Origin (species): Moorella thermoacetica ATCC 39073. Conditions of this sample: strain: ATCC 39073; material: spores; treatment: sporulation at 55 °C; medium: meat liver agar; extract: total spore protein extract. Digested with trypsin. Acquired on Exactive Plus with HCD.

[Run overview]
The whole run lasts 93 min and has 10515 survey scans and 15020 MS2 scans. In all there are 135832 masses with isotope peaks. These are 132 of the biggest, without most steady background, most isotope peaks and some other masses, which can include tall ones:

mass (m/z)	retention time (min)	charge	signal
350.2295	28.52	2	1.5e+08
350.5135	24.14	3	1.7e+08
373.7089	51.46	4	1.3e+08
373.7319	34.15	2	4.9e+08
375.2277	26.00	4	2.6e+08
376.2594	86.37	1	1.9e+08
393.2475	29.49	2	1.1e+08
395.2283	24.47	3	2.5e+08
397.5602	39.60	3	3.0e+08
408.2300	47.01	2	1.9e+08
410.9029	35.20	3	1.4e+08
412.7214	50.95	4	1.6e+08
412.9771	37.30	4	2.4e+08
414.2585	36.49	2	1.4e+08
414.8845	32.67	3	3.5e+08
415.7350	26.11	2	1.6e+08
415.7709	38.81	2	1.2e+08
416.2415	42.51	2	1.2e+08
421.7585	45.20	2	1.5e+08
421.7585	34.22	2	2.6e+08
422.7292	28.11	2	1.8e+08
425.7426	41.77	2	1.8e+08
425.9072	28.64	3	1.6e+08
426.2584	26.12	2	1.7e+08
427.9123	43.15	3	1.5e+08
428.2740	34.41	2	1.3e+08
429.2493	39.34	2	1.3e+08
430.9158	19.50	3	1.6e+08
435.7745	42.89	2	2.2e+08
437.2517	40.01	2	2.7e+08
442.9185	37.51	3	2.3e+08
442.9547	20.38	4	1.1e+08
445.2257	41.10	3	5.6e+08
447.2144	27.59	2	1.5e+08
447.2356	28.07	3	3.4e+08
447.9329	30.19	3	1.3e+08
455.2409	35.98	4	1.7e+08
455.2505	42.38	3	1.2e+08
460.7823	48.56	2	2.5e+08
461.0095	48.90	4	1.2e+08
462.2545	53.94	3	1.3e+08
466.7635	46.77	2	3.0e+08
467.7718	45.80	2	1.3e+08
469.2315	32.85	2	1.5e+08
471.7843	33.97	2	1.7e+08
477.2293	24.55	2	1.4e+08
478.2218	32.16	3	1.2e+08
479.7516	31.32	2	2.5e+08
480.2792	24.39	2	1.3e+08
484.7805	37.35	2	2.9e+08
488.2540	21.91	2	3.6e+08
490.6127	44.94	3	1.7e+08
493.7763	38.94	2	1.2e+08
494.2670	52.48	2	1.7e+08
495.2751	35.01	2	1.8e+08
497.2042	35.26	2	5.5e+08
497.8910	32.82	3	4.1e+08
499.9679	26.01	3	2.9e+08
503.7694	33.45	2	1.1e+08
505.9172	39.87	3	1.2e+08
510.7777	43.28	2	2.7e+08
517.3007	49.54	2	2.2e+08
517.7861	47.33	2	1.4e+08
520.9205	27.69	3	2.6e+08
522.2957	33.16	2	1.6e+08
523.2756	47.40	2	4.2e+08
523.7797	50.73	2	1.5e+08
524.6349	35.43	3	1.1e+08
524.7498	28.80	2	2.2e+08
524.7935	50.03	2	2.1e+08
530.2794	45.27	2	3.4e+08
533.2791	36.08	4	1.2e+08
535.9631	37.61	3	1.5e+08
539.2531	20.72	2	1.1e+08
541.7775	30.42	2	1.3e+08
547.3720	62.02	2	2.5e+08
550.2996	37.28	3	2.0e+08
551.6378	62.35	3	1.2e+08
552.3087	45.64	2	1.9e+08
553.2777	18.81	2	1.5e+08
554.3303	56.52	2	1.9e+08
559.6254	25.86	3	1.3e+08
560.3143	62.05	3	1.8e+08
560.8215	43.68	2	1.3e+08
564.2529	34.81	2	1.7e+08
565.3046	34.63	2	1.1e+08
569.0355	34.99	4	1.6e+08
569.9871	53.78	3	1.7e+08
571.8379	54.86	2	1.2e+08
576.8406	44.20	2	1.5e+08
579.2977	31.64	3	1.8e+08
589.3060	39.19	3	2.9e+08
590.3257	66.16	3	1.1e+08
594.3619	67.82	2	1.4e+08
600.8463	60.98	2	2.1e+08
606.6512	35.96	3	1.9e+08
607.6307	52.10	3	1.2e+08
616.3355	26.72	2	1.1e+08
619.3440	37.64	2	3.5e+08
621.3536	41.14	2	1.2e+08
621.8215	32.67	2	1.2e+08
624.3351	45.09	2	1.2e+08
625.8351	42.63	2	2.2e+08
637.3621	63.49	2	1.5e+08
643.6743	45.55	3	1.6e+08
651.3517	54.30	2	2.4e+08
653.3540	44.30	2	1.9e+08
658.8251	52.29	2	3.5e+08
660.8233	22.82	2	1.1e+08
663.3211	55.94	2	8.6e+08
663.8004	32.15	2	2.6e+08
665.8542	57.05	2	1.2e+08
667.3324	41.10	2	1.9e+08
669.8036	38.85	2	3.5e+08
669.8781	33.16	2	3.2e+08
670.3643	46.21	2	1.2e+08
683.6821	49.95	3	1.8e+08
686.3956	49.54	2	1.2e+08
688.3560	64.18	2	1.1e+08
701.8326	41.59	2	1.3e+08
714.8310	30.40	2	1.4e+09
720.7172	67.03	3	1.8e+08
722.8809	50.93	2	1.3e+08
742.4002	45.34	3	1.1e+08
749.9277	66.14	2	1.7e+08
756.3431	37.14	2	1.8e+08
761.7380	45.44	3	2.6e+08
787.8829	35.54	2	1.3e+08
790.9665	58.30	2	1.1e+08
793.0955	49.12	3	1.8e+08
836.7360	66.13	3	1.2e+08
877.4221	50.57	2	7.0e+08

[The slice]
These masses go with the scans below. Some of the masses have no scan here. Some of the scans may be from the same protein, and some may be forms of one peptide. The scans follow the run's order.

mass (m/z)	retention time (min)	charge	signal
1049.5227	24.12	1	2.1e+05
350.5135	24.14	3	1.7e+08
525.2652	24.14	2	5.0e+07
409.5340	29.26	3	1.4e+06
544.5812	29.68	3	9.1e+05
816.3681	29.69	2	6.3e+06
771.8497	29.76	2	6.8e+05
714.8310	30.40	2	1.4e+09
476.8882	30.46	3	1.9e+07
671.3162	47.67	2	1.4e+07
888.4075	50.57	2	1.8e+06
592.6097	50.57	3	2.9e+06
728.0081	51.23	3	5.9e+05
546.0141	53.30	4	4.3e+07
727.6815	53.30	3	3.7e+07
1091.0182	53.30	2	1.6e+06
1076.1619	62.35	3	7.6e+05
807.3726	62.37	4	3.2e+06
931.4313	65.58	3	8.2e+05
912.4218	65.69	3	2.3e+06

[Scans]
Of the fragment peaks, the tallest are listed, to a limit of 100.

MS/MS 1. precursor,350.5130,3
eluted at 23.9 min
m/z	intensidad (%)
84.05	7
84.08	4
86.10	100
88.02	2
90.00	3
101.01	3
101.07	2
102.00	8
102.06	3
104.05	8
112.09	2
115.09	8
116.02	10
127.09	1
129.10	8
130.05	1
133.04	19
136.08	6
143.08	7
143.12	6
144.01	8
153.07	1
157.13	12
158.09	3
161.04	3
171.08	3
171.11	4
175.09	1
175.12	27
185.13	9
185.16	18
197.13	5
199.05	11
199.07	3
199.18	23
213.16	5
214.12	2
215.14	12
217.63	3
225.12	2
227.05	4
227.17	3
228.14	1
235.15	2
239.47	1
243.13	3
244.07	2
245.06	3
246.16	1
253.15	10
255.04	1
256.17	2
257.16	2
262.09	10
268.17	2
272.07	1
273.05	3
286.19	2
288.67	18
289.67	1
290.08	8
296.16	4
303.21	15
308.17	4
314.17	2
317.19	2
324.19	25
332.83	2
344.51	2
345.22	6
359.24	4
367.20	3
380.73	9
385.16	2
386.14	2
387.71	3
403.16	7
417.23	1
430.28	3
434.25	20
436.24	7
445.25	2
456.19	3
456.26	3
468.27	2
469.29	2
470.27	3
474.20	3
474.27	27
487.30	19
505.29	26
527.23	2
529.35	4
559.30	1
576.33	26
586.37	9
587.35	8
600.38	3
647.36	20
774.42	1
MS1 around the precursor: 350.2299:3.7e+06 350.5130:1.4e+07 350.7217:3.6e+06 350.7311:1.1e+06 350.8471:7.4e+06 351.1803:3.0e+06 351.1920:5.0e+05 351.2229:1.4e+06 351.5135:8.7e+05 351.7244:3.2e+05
Candidate: C(cam)ELAAAMKR, 0.99
Matched peaks: 86.10 -> immonium L/I | 175.12 -> y1 | 576.33 -> y5 | 505.29 -> y4 | 324.19 -> y6++ | 434.25 -> y3 | 647.36 -> y6 | 133.04 -> a1 | 288.67 -> y5++ | 303.21 -> y2 | 157.13 -> LA-CO internal | 215.14 -> EL-CO internal | 262.09 -> a2 | 253.15 -> y4++ | 185.13 -> LA internal | 380.73 -> y7++ | 115.09 -> AA-CO internal | 290.08 -> b2 | 104.05 -> immonium M | 436.24 -> y8-H2O++ | 84.05 -> immonium E-H2O | 143.08 -> AA internal | 403.16 -> b3 | 84.08 -> immonium K-NH3 | 296.16 -> ELA-H2O internal | 243.13 -> EL internal | 217.63 -> y3++ | 158.09 -> y1-NH3 | 474.20 -> b4 | 456.19 -> b4-H2O | 102.06 -> immonium E | 286.19 -> y2-NH3 | 344.51 -> precursor-H2O+++ | 385.16 -> b3-H2O | 445.25 -> y8++ | 225.12 -> EL-H2O internal | 256.17 -> LAA internal | 112.09 -> immonium R-NH3 | 314.17 -> ELA internal | 214.12 -> AAA internal | 527.23 -> b5-H2O | 417.23 -> y3-NH3 | 272.07 -> b2-H2O | 559.30 -> y5-NH3

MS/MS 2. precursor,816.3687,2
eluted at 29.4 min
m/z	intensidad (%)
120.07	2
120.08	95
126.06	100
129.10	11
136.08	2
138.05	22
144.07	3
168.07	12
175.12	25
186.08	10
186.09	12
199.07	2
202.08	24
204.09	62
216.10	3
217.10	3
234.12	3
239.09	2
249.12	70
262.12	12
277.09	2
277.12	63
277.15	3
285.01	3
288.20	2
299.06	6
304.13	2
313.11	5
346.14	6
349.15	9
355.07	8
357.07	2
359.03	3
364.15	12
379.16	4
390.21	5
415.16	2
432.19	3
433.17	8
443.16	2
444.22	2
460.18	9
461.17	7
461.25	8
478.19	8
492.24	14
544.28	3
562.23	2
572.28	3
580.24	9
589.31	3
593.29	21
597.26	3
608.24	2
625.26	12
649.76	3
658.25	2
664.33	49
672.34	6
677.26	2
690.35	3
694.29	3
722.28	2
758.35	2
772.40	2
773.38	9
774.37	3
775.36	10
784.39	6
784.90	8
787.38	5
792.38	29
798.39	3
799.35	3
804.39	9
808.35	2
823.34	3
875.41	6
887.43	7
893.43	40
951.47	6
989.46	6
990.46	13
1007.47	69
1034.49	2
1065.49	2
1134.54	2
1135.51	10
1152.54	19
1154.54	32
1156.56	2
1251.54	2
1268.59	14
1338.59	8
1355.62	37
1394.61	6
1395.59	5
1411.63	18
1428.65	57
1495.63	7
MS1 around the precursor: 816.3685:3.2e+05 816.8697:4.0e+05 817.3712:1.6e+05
Candidate: FESNFNTQATNR and O-linked sugar of composition HexNAc1 (+203.079 Da), position not fixed by the fragments, 0.90
Matched peaks: 120.08 -> immonium F | 249.12 -> a2 | 277.12 -> b2 | 204.09 -> HexNAc | 1428.65 -> Y0 | 175.12 -> y1 | 202.08 -> SN internal | 138.05 -> HexNAc fragment | 1152.54 -> y10 | 168.07 -> HexNAc-2H2O | 262.12 -> NF internal | 364.15 -> b3 | 625.26 -> b5 | 1135.51 -> y10-NH3 | 186.08 -> HexNAc-H2O | 460.18 -> b4-H2O | 804.39 -> y7 | 349.15 -> SNF internal | 478.19 -> b4 | 461.25 -> y4 | 461.17 -> b4-NH3 | 346.14 -> b3-H2O | 672.34 -> y6-H2O | 951.47 -> y8 | 787.38 -> y7-NH3 | 390.21 -> y3 | 597.26 -> a5 | 589.31 -> y5 | 234.12 -> NF-CO internal | 144.07 -> HexNAc fragment | 690.35 -> y6 | 572.28 -> y5-NH3 | 216.10 -> NT internal | 444.22 -> y4-NH3 | 722.28 -> b6-NH3 | 1065.49 -> y9 | 608.24 -> b5-NH3 | 1134.54 -> y10-H2O

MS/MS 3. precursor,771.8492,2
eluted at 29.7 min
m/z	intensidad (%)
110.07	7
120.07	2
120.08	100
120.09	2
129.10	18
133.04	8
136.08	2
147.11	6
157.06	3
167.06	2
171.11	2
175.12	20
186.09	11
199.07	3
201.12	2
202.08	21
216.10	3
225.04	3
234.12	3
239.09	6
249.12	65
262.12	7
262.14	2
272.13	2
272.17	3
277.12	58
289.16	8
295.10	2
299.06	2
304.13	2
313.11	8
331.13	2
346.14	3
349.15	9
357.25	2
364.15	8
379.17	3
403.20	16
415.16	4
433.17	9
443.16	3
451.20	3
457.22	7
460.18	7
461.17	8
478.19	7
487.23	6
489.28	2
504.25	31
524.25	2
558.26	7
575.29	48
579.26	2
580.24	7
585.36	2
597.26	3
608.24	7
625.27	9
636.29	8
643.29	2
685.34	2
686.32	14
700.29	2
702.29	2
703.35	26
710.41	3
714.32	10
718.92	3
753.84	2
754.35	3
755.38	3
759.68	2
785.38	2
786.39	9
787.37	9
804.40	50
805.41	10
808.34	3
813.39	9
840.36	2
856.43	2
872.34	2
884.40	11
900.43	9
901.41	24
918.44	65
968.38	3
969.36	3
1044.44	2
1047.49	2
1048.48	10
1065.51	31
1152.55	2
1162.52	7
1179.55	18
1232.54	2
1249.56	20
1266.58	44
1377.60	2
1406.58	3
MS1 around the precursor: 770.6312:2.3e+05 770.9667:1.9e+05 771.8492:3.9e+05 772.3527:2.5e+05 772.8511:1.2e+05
Candidate: FESNFNTQATNRN, 0.99
Matched peaks: 120.08 -> immonium F | 249.12 -> a2 | 918.44 -> y8 | 277.12 -> b2 | 804.40 -> y7 | 575.29 -> y5 | 1266.58 -> y11 | 504.25 -> y4 | 1065.51 -> y9 | 703.35 -> y6 | 901.41 -> y8-NH3 | 202.08 -> SN internal | 1249.56 -> y11-NH3 | 1179.55 -> y10 | 403.20 -> y3 | 686.32 -> y6-NH3 | 1048.48 -> y9-NH3 | 787.37 -> y7-NH3 | 900.43 -> y8-H2O | 349.15 -> SNF internal | 786.39 -> y7-H2O | 289.16 -> y2 | 461.17 -> b4-NH3 | 364.15 -> b3 | 478.19 -> b4 | 1162.52 -> y10-NH3 | 460.18 -> b4-H2O | 558.26 -> y5-NH3 | 262.12 -> NF internal | 487.23 -> y4-NH3 | 346.14 -> b3-H2O | 216.10 -> NT internal | 451.20 -> y8-NH3++ | 234.12 -> NF-CO internal | 524.25 -> y9-H2O++ | 1377.60 -> y12-H2O | 272.13 -> y2-NH3 | 1047.49 -> y9-H2O | 685.34 -> y6-H2O

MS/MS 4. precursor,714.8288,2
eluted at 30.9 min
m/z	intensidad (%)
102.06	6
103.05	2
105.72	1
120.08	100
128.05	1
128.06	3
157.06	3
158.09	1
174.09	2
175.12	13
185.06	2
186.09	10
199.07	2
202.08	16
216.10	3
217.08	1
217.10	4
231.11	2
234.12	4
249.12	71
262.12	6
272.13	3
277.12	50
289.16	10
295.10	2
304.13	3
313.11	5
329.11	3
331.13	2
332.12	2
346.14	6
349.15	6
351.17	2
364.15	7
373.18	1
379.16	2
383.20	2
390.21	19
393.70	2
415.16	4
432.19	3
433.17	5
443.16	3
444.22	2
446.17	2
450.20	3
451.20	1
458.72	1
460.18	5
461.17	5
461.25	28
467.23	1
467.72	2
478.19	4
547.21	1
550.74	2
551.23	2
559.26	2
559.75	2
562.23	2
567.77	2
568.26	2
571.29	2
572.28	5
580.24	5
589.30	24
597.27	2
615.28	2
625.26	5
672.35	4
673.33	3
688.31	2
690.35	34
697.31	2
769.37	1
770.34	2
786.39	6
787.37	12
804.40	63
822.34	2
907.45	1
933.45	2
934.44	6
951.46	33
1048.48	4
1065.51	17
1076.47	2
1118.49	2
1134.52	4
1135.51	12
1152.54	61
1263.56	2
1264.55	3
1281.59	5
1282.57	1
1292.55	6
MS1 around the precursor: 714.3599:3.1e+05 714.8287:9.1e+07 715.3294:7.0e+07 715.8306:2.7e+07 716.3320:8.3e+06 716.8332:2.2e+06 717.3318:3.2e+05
Relative to scan 3, the neutral mass is about 114.04 Da lighter. Recurring here: that scan's b2, b3 and b4. Shifted by that mass: scan 3's y2 to 175.12 (y1 here), y3 to 289.16 (y2 here), y4 to 390.21 (y3 here), y5 to 461.25 (y4 here), y6 to 589.30 (y5 here).
Candidate: FESNFNTQATNR, 0.99
Matched peaks: 120.08 -> immonium F | 249.12 -> a2 | 804.40 -> y7 | 1152.54 -> y10 | 277.12 -> b2 | 690.35 -> y6 | 951.46 -> y8 | 461.25 -> y4 | 589.30 -> y5 | 390.21 -> y3 | 1065.51 -> y9 | 202.08 -> SN internal | 175.12 -> y1 | 1135.51 -> y10-NH3 | 787.37 -> y7-NH3 | 289.16 -> y2 | 364.15 -> b3 | 262.12 -> NF internal | 102.06 -> immonium E | 786.39 -> y7-H2O | 346.14 -> b3-H2O | 934.44 -> y8-NH3 | 349.15 -> SNF internal | 625.26 -> b5 | 460.18 -> b4-H2O | 461.17 -> b4-NH3 | 572.28 -> y5-NH3 | 1281.59 -> y11 | 234.12 -> NF-CO internal | 478.19 -> b4 | 1134.52 -> y10-H2O | 1048.48 -> y9-NH3 | 672.35 -> y6-H2O | 1264.55 -> y11-NH3 | 450.20 -> a4 | 216.10 -> NT internal | 673.33 -> y6-NH3 | 272.13 -> y2-NH3 | 444.22 -> y4-NH3 | 467.72 -> y8-NH3++ | 199.07 -> ES-H2O internal | 393.70 -> y7-H2O++ | 933.45 -> y8-H2O | 568.26 -> y10-NH3++ | 597.27 -> a5 | 571.29 -> y5-H2O | 174.09 -> SN-CO internal | 567.77 -> y10-H2O++ | 822.34 -> b7-H2O | 373.18 -> y3-NH3 | 158.09 -> y1-NH3 | 467.23 -> y8-H2O++ | 217.08 -> ES internal

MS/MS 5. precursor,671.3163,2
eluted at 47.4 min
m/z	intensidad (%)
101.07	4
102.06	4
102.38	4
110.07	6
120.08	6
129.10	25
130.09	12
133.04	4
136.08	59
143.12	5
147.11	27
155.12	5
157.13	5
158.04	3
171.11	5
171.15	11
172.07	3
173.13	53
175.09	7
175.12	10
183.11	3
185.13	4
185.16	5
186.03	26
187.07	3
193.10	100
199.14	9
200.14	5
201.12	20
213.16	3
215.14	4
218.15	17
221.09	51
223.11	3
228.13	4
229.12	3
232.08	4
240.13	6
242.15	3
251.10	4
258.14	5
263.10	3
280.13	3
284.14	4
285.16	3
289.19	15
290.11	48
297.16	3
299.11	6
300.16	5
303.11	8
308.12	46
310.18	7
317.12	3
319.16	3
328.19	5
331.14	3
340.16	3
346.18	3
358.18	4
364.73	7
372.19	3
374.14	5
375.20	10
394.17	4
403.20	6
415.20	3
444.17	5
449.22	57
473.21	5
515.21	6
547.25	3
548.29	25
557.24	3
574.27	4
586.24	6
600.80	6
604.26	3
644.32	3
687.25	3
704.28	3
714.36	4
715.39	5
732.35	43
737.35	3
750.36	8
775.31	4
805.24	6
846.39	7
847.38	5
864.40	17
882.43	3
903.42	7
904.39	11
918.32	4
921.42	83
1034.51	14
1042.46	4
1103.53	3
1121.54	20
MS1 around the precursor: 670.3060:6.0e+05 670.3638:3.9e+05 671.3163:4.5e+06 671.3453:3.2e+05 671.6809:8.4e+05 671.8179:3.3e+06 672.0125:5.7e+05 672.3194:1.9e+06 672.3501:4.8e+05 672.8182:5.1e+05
Candidate: GYSLGNW(ox)VC(cam)AAK, 0.90
Matched peaks: 193.10 -> a2 | 921.42 -> y8 | 136.08 -> immonium Y | 449.22 -> y4 | 221.09 -> b2 | 290.11 -> b3-H2O | 308.12 -> b3 | 147.11 -> y1 | 129.10 -> y1-H2O | 548.29 -> y5 | 201.12 -> y2-NH3 | 1121.54 -> y10 | 218.15 -> y2 | 864.40 -> y7 | 289.19 -> y3 | 1034.51 -> y9 | 130.09 -> y1-NH3 | 904.39 -> y8-NH3 | 303.11 -> C(cam)AA internal | 750.36 -> y6 | 240.13 -> SLG-H2O internal | 403.20 -> b4-H2O | 374.14 -> GNW(ox) internal | 473.21 -> GNW(ox)V internal | 258.14 -> SLG internal | 143.12 -> LG-CO internal | 171.11 -> LG internal | 200.14 -> y2-H2O | 847.38 -> y7-NH3 | 232.08 -> C(cam)A internal | 251.10 -> YS internal | 133.04 -> immonium C(cam) | 574.27 -> b6-H2O | 223.11 -> YS-CO internal | 317.12 -> NW(ox) internal | 1103.53 -> y10-H2O | 285.16 -> LGN internal | 280.13 -> a3 | 372.19 -> SLGN internal | 172.07 -> GN internal | 331.14 -> VC(cam)A internal

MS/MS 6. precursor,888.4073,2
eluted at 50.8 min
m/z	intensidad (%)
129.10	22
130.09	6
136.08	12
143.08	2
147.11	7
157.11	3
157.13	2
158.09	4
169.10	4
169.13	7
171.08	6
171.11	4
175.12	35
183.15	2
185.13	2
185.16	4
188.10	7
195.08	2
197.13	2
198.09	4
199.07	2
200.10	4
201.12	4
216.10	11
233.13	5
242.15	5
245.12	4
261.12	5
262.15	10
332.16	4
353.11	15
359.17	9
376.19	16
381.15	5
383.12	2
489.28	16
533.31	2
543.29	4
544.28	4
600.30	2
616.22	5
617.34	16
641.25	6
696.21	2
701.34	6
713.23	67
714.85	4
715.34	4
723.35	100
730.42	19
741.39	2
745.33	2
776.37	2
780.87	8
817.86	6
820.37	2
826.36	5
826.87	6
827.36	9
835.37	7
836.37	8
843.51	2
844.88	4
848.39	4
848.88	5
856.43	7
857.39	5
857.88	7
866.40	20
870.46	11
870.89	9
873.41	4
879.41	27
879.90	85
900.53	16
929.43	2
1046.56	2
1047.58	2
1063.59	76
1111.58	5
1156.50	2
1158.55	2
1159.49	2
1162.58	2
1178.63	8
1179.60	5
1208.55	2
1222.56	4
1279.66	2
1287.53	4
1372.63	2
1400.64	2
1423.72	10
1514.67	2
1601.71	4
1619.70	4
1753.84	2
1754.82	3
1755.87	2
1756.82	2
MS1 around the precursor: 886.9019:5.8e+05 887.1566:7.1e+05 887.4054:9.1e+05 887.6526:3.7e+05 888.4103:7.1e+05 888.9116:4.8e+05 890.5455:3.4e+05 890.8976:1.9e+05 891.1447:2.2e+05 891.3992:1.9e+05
Candidate: NTDGSTDYGILQINSR and a sodium ion in place of a proton (+21.982 Da), position not fixed by the fragments, 0.90
Matched peaks: 879.90 -> precursor-NH3++ | 1063.59 -> y9 | 713.23 -> b7 | 175.12 -> y1 | 879.41 -> precursor-H2O++ | 730.42 -> y6 | 900.53 -> y8 | 376.19 -> y3 | 489.28 -> y4 | 617.34 -> y5 | 353.11 -> b3 | 136.08 -> immonium Y | 216.10 -> b2 | 262.15 -> y2 | 1423.72 -> y13 | 359.17 -> y3-NH3 | 780.87 -> y14++ | 1178.63 -> y10 | 188.10 -> a2 | 242.15 -> LQ internal | 245.12 -> y2-NH3 | 1287.53 -> b12 | 1601.71 -> b15 | 158.09 -> y1-NH3 | 198.09 -> b2-H2O | 171.11 -> GI internal | 157.11 -> y1-H2O | 1279.66 -> y11 | 843.51 -> y7 | 1400.64 -> b13 | 1514.67 -> b14 | 600.30 -> y5-NH3 | 199.07 -> b2-NH3 | 1372.63 -> a13 | 383.12 -> TD(na)GS internal | 1159.49 -> b11 | 1046.56 -> y9-NH3 | 1047.58 -> y9-NH3 13C | 696.21 -> b7-NH3

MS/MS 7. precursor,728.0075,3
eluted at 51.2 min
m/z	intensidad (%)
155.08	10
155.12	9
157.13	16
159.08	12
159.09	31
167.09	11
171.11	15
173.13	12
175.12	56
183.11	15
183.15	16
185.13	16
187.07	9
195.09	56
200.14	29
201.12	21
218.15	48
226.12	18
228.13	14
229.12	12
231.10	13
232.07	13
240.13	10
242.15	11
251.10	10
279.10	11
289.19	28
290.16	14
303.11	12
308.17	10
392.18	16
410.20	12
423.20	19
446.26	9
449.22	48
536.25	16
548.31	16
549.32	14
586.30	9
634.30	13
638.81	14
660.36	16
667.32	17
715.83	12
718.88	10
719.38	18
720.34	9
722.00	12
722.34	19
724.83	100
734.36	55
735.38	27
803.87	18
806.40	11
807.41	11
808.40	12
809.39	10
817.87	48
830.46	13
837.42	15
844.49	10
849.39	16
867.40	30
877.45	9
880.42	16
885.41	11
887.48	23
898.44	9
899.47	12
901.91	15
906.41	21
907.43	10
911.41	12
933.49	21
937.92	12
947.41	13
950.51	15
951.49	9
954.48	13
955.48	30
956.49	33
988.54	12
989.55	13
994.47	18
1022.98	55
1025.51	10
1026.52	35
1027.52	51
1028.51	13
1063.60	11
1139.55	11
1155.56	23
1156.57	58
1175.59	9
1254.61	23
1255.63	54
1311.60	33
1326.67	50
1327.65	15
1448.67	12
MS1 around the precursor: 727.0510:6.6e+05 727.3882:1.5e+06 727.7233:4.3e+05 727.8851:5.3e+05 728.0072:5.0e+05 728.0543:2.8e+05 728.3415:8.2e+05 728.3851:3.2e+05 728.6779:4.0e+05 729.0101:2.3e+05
Relative to scan 5, the neutral mass is about 840.38 Da heavier. Shared peaks include that scan's y2, y3 and y4.
Candidate: HGLDNYRGYSLGN(deam)WVC(cam)AAK, 0.99
Matched peaks: 724.83 -> b13++ | 195.09 -> b2 | 734.36 -> y6 | 1022.98 -> y18++ | 817.87 -> b14++ | 449.22 -> y4 | 218.15 -> y2 | 159.09 -> immonium W | 867.40 -> b15++ | 200.14 -> y2-H2O | 289.19 -> y3 | 201.12 -> y2-NH3 | 906.41 -> y8 | 423.20 -> b4 | 722.34 -> precursor-NH3+++ | 994.47 -> y17++ | 667.32 -> b12++ | 849.39 -> y7 | 880.42 -> y15++ | 290.16 -> b3-H2O | 638.81 -> b11++ | 947.41 -> b16++ | 303.11 -> C(cam)AA internal | 722.00 -> precursor-H2O+++ | 937.92 -> y16++ | 715.83 -> b13-H2O++ | 167.09 -> a2 | 308.17 -> b3

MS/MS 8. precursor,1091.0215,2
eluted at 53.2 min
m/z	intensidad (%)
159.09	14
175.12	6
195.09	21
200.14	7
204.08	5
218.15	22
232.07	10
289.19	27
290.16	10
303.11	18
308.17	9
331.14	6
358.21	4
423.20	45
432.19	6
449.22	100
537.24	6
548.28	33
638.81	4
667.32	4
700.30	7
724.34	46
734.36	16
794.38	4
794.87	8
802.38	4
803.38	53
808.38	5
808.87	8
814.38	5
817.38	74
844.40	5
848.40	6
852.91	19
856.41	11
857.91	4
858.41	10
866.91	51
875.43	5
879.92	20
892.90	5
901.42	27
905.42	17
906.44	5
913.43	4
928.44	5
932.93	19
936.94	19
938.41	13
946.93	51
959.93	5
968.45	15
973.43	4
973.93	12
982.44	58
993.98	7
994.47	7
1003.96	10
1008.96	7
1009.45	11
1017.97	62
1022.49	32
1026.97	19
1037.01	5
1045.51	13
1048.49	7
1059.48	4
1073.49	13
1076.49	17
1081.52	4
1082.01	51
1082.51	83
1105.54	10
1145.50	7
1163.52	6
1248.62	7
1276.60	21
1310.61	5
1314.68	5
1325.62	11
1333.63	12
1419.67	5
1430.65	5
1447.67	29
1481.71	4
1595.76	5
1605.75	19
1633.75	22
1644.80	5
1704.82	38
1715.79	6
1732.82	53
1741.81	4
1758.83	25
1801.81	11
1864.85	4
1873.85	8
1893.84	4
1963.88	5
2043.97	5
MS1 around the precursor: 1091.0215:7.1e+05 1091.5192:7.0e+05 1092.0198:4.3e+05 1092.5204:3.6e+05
Compared with scan 7, this peptide measures about 0.97 Da lighter. Recurring here: scan 7's b3, b4, b11++, b12++, y2, y3, y4 and y6. Shifted by that mass, divided by the ion's charge: scan 7's b13++ to 724.34, b14++ to 817.38, b15++ to 866.91, b16++ to 946.93, y7 to 848.40.
Candidate: HGLDNYRGYSLGNWVC(cam)AAK, 0.99
Matched peaks: 449.22 -> y4 | 1082.51 -> precursor-NH3++ | 817.38 -> b14++ | 1017.97 -> b18++ | 982.44 -> b17++ | 1732.82 -> b15 | 946.93 -> b16++ | 1082.01 -> precursor-H2O++ | 866.91 -> b15++ | 724.34 -> b13++ | 423.20 -> b4 | 1704.82 -> a15 | 548.28 -> y5 | 1022.49 -> y18++ | 1447.67 -> b13 | 289.19 -> y3 | 1758.83 -> y15 | 1633.75 -> b14 | 218.15 -> y2 | 1276.60 -> b11 | 195.09 -> b2 | 879.92 -> y15++ | 1605.75 -> a14 | 303.11 -> C(cam)AA internal | 905.42 -> y8 | 1076.49 -> b9 | 734.36 -> y6 | 159.09 -> immonium W | 938.41 -> b16-NH3++ | 973.93 -> b17-NH3++ | 1333.63 -> b12 | 856.41 -> b7 | 1009.45 -> b18-NH3++ | 1325.62 -> y12 | 1105.54 -> y10 | 858.41 -> b15-NH3++ | 232.07 -> C(cam)A internal | 290.16 -> b3-H2O | 308.17 -> b3 | 1873.85 -> y16 | 808.87 -> b14-NH3++ | 993.98 -> y17++ | 200.14 -> y2-H2O | 1145.50 -> b10-H2O | 1008.96 -> b18-H2O++ | 700.30 -> b6 | 432.19 -> y4-NH3 | 1715.79 -> b15-NH3 | 848.40 -> y7 | 331.14 -> VC(cam)A internal | 537.24 -> b5 | 1163.52 -> b10 | 808.38 -> b14-H2O++ | 204.08 -> C(cam)A-CO internal | 2043.97 -> y18 | 928.44 -> y16-H2O++ | 1419.67 -> a13 | 1963.88 -> b17 | 1430.65 -> b13-NH3 | 814.38 -> y14-NH3++ | 1644.80 -> y14 | 1741.81 -> y15-NH3 | 857.91 -> b15-H2O++ | 973.43 -> b17-H2O++ | 638.81 -> b11++ | 913.43 -> b8 | 667.32 -> b12++

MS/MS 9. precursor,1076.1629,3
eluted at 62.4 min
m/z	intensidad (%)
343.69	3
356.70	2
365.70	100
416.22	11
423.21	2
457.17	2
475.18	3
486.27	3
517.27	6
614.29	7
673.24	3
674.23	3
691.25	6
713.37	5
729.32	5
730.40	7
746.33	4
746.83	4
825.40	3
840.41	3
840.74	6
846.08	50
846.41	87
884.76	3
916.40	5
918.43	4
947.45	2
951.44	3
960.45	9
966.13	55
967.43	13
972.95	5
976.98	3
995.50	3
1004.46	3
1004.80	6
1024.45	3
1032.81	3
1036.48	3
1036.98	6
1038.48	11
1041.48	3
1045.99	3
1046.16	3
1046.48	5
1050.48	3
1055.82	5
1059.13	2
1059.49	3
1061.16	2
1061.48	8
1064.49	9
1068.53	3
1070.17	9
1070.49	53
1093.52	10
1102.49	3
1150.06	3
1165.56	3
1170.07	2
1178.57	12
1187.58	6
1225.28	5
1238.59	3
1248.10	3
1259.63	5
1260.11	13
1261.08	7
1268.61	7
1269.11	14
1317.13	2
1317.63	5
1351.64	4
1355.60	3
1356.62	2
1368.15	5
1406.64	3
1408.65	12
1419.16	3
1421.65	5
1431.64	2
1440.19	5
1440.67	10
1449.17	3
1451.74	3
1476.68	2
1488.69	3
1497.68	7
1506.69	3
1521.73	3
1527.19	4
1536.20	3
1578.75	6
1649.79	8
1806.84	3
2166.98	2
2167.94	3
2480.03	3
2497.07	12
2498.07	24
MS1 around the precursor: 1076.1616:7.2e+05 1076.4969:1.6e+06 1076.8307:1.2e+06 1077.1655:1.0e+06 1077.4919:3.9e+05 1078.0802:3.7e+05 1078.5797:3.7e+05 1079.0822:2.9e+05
Candidate: NTDGSTDYGILQINSRWWC(cam)NDGRTPGSR, 0.90
Matched peaks: 365.70 -> y7++ | 1070.49 -> precursor-NH3+++ | 2498.07 -> b21 13C | 1269.11 -> y21++ 13C | 1260.11 -> y21-NH3++ | 2497.07 -> b21 | 1178.57 -> y20-NH3++ | 416.22 -> y4 | 1093.52 -> y18-NH3++ | 1070.17 -> precursor-H2O+++ | 1268.61 -> y21++ | 1497.68 -> y26-NH3++ | 730.40 -> y7 | 1036.98 -> y17-NH3++ | 1004.80 -> y26+++ 13C | 691.25 -> b7 | 517.27 -> y5 | 916.40 -> y15-NH3++ | 1368.15 -> y23-NH3++ | 1440.19 -> y25-NH3++ | 1317.63 -> y22-NH3++ | 972.95 -> y16-NH3++ | 1259.63 -> y21-H2O++ | 713.37 -> y7-NH3 | 746.83 -> y12++ 13C | 746.33 -> y12++ | 674.23 -> b7-NH3 | 1045.99 -> b18-NH3++ | 2480.03 -> b21-NH3 | 1150.06 -> y19-NH3++ | 1004.46 -> y26+++ | 673.24 -> b7-H2O | 1036.48 -> y17-H2O++ | 1355.60 -> b23++ | 475.18 -> b5 | 356.70 -> y7-H2O++ | 457.17 -> b5-H2O | 423.21 -> y8++ | 1317.13 -> y22-H2O++
Further peaks fit a co-eluting peptide: TVGFVAGLGGEVVTHDEFYR (2+), giving 614.29 -> y4 | 729.32 -> y5 | 967.43 -> y7 | 1165.56 -> y9 | 1408.65 -> y12 | 1521.73 -> y13 | 1578.75 -> y14 | 1649.79 -> y15

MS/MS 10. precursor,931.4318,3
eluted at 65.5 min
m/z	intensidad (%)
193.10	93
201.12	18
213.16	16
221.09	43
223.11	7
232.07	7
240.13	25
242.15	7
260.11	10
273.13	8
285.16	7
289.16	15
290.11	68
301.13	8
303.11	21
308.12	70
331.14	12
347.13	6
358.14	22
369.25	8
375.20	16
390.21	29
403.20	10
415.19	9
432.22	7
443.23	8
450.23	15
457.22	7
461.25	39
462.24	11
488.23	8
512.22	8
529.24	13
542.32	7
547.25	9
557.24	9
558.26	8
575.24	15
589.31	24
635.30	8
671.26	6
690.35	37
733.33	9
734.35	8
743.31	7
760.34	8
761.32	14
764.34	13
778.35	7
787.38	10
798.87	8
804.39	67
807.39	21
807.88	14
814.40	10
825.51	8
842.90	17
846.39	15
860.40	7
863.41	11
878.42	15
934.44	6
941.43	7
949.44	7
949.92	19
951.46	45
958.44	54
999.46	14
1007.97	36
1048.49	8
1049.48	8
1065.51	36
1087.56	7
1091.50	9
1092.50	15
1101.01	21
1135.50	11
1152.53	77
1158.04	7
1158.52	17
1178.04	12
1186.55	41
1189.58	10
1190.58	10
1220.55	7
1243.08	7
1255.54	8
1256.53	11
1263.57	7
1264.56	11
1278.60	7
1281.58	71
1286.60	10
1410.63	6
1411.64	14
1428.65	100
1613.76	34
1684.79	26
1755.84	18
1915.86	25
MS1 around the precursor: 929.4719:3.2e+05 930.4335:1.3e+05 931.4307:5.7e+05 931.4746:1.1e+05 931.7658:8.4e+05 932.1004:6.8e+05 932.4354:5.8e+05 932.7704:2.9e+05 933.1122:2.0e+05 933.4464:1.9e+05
Compared with scan 4, the neutral mass is about 1363.63 Da heavier. Shared peaks include scan 4's y4, y5, y6, y7, y8, y9, y10 and y11.
Candidate: GYSLGNWVC(cam)AAK(cam)FESNFNTQATNR, 0.90
Matched peaks: 1428.65 -> y12 | 193.10 -> a2 | 1152.53 -> y10 | 1281.58 -> y11 | 308.12 -> b3 | 290.11 -> b3-H2O | 804.39 -> y7 | 958.44 -> y16++ | 951.46 -> y8 | 221.09 -> b2 | 1186.55 -> y20++ | 461.25 -> y4 | 690.35 -> y6 | 1007.97 -> y17++ | 1065.51 -> y9 | 1613.76 -> y13 | 390.21 -> y3 | 1684.79 -> y14 | 1915.86 -> y16 | 589.31 -> y5 | 1101.01 -> y18++ | 303.11 -> C(cam)AA internal | 807.39 -> y13++ | 949.92 -> y16-NH3++ | 1755.84 -> y15 | 201.12 -> SL internal | 842.90 -> y14++ | 575.24 -> b6-NH3 | 289.16 -> y2 | 878.42 -> y15++ | 1092.50 -> y18-NH3++ | 999.46 -> y17-NH3++ | 761.32 -> b7-NH3 | 331.14 -> VC(cam)A internal | 1178.04 -> y20-NH3++ | 1135.50 -> y10-NH3 | 1264.56 -> y11-NH3 | 787.38 -> y7-NH3 | 403.20 -> b4-H2O | 1286.60 -> y22++ | 260.11 -> VC(cam) internal | 415.19 -> NTQA internal | 301.13 -> NW internal | 443.23 -> y4-H2O | 798.87 -> y13-NH3++ | 488.23 -> C(cam)AAK(cam) internal | 1048.49 -> y9-NH3 | 273.13 -> NW-CO internal | 760.34 -> b7-H2O | 285.16 -> LGN internal | 232.07 -> C(cam)A internal | 860.40 -> b8-NH3 | 1243.08 -> y21++ | 778.35 -> b7 | 1263.57 -> y11-H2O | 949.44 -> y16-H2O++ | 1158.04 -> y19++ | 457.22 -> GNWV internal | 1410.63 -> y12-H2O | 934.44 -> y8-NH3

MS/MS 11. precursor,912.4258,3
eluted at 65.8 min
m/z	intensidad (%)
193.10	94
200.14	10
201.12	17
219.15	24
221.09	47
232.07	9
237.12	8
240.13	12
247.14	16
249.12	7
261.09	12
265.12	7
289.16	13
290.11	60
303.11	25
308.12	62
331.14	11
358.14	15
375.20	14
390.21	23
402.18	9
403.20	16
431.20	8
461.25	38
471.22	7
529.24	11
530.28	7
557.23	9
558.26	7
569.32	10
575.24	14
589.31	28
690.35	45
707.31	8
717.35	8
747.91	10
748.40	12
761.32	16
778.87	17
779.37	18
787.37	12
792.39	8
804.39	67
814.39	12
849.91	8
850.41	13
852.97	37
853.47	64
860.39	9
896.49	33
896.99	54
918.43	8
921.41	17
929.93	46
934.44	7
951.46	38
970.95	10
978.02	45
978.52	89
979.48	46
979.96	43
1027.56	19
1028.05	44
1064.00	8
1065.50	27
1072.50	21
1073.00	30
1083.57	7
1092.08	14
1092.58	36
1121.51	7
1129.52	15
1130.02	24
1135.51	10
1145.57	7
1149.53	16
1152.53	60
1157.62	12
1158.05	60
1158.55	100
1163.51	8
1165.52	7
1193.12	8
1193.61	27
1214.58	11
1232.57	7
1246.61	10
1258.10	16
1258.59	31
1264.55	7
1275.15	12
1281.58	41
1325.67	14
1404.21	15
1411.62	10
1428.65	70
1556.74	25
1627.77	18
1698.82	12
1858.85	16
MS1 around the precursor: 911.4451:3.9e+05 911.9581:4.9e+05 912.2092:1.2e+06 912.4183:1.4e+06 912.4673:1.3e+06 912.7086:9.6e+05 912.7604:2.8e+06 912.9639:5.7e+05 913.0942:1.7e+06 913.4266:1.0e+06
Compared with scan 10, the neutral mass is about 57.02 Da lighter. Recurring here: scan 10's y5, y6, y7, y8, y9, y10, y11 and y12. Moved by the same mass, divided by the ion's charge: scan 10's y13 to 1556.74, y13++ to 778.87, y14 to 1627.77, y14++ to 814.39, y15 to 1698.82.
Candidate: GYSLGNWVC(cam)AAKFESNFNTQATNR, 0.99
Matched peaks: 193.10 -> a2 | 1428.65 -> y12 | 804.39 -> y7 | 308.12 -> b3 | 290.11 -> b3-H2O | 1152.53 -> y10 | 221.09 -> b2 | 929.93 -> y16++ | 690.35 -> y6 | 1281.58 -> y11 | 461.25 -> y4 | 951.46 -> y8 | 1258.59 -> y22++ 13C | 1073.00 -> y18++ 13C | 589.31 -> y5 | 1065.50 -> y9 | 303.11 -> C(cam)AA internal | 1556.74 -> y13 | 1130.02 -> y19++ 13C | 390.21 -> y3 | 1072.50 -> y18++ | 779.37 -> y13++ 13C | 1627.77 -> y14 | 201.12 -> SL internal | 921.41 -> y16-NH3++ | 778.87 -> y13++ | 761.32 -> b7-NH3 | 1858.85 -> y16 | 1258.10 -> y22++ | 403.20 -> b4-H2O | 1149.53 -> y20-NH3++ | 1129.52 -> y19++ | 575.24 -> b6-NH3 | 850.41 -> y15++ 13C | 289.16 -> y2 | 787.37 -> y7-NH3 | 814.39 -> y14++ | 1698.82 -> y15 | 331.14 -> VC(cam)A internal | 1214.58 -> y21++ | 970.95 -> y17-NH3++ | 200.14 -> AK internal | 1135.51 -> y10-NH3 | 1411.62 -> y12-NH3 | 402.18 -> VC(cam)AA internal | 232.07 -> C(cam)A internal | 860.39 -> b8-NH3 | 1064.00 -> y18-NH3++ | 431.20 -> C(cam)AAK internal | 849.91 -> y15++ | 1264.55 -> y11-NH3 | 934.44 -> y8-NH3

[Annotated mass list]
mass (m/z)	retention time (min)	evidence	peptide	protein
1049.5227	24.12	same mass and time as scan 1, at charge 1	C(cam)ELAAAMKR	LYZ of Gallus gallus, a contaminant
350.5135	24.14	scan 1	C(cam)ELAAAMKR	LYZ of Gallus gallus, a contaminant
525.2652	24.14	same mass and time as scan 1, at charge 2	C(cam)ELAAAMKR	LYZ of Gallus gallus, a contaminant
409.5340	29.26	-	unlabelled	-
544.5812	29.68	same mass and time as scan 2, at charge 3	FESNFNTQATNR and O-linked sugar of composition HexNAc1 (+203.079 Da), position not fixed by the fragments	LYZ of Gallus gallus, a contaminant
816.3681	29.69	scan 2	FESNFNTQATNR and O-linked sugar of composition HexNAc1 (+203.079 Da), position not fixed by the fragments	LYZ of Gallus gallus, a contaminant
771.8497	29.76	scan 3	FESNFNTQATNRN	LYZ of Gallus gallus, a contaminant
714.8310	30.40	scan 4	FESNFNTQATNR	LYZ of Gallus gallus, a contaminant
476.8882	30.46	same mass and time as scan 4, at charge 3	FESNFNTQATNR	LYZ of Gallus gallus, a contaminant
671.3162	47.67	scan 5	GYSLGNW(ox)VC(cam)AAK	LYZ of Gallus gallus, a contaminant
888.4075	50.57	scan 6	NTDGSTDYGILQINSR + a sodium ion in place of a proton (+21.982 Da) (site open)	LYZ of Gallus gallus, a contaminant
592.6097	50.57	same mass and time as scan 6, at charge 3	NTDGSTDYGILQINSR and a sodium ion in place of a proton (+21.982 Da), position not fixed by the fragments	LYZ of Gallus gallus, a contaminant
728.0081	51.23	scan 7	HGLDNYRGYSLGN(deam)WVC(cam)AAK	LYZ of Gallus gallus, a contaminant
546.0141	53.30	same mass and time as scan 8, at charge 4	HGLDNYRGYSLGNWVC(cam)AAK	LYZ of Gallus gallus, a contaminant
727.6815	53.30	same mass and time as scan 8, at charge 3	HGLDNYRGYSLGNWVC(cam)AAK	LYZ of Gallus gallus, a contaminant
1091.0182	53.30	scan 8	HGLDNYRGYSLGNWVC(cam)AAK	LYZ of Gallus gallus, a contaminant
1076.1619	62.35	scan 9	NTDGSTDYGILQINSRWWC(cam)NDGRTPGSR	LYZ of Gallus gallus, a contaminant
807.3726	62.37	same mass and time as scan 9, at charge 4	NTDGSTDYGILQINSRWWC(cam)NDGRTPGSR	LYZ of Gallus gallus, a contaminant
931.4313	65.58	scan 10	GYSLGNWVC(cam)AAK(cam)FESNFNTQATNR	LYZ of Gallus gallus, a contaminant
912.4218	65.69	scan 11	GYSLGNWVC(cam)AAKFESNFNTQATNR	LYZ of Gallus gallus, a contaminant

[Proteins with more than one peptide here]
- Scans 1, 2, 3, 4, 5, 6, 7, 8, 9, 10 and 11: 8 peptides of Lysozyme C (LYZ, P00698, Gallus gallus), a common contaminant. These scans cover residues 24-91 of its 147 residues.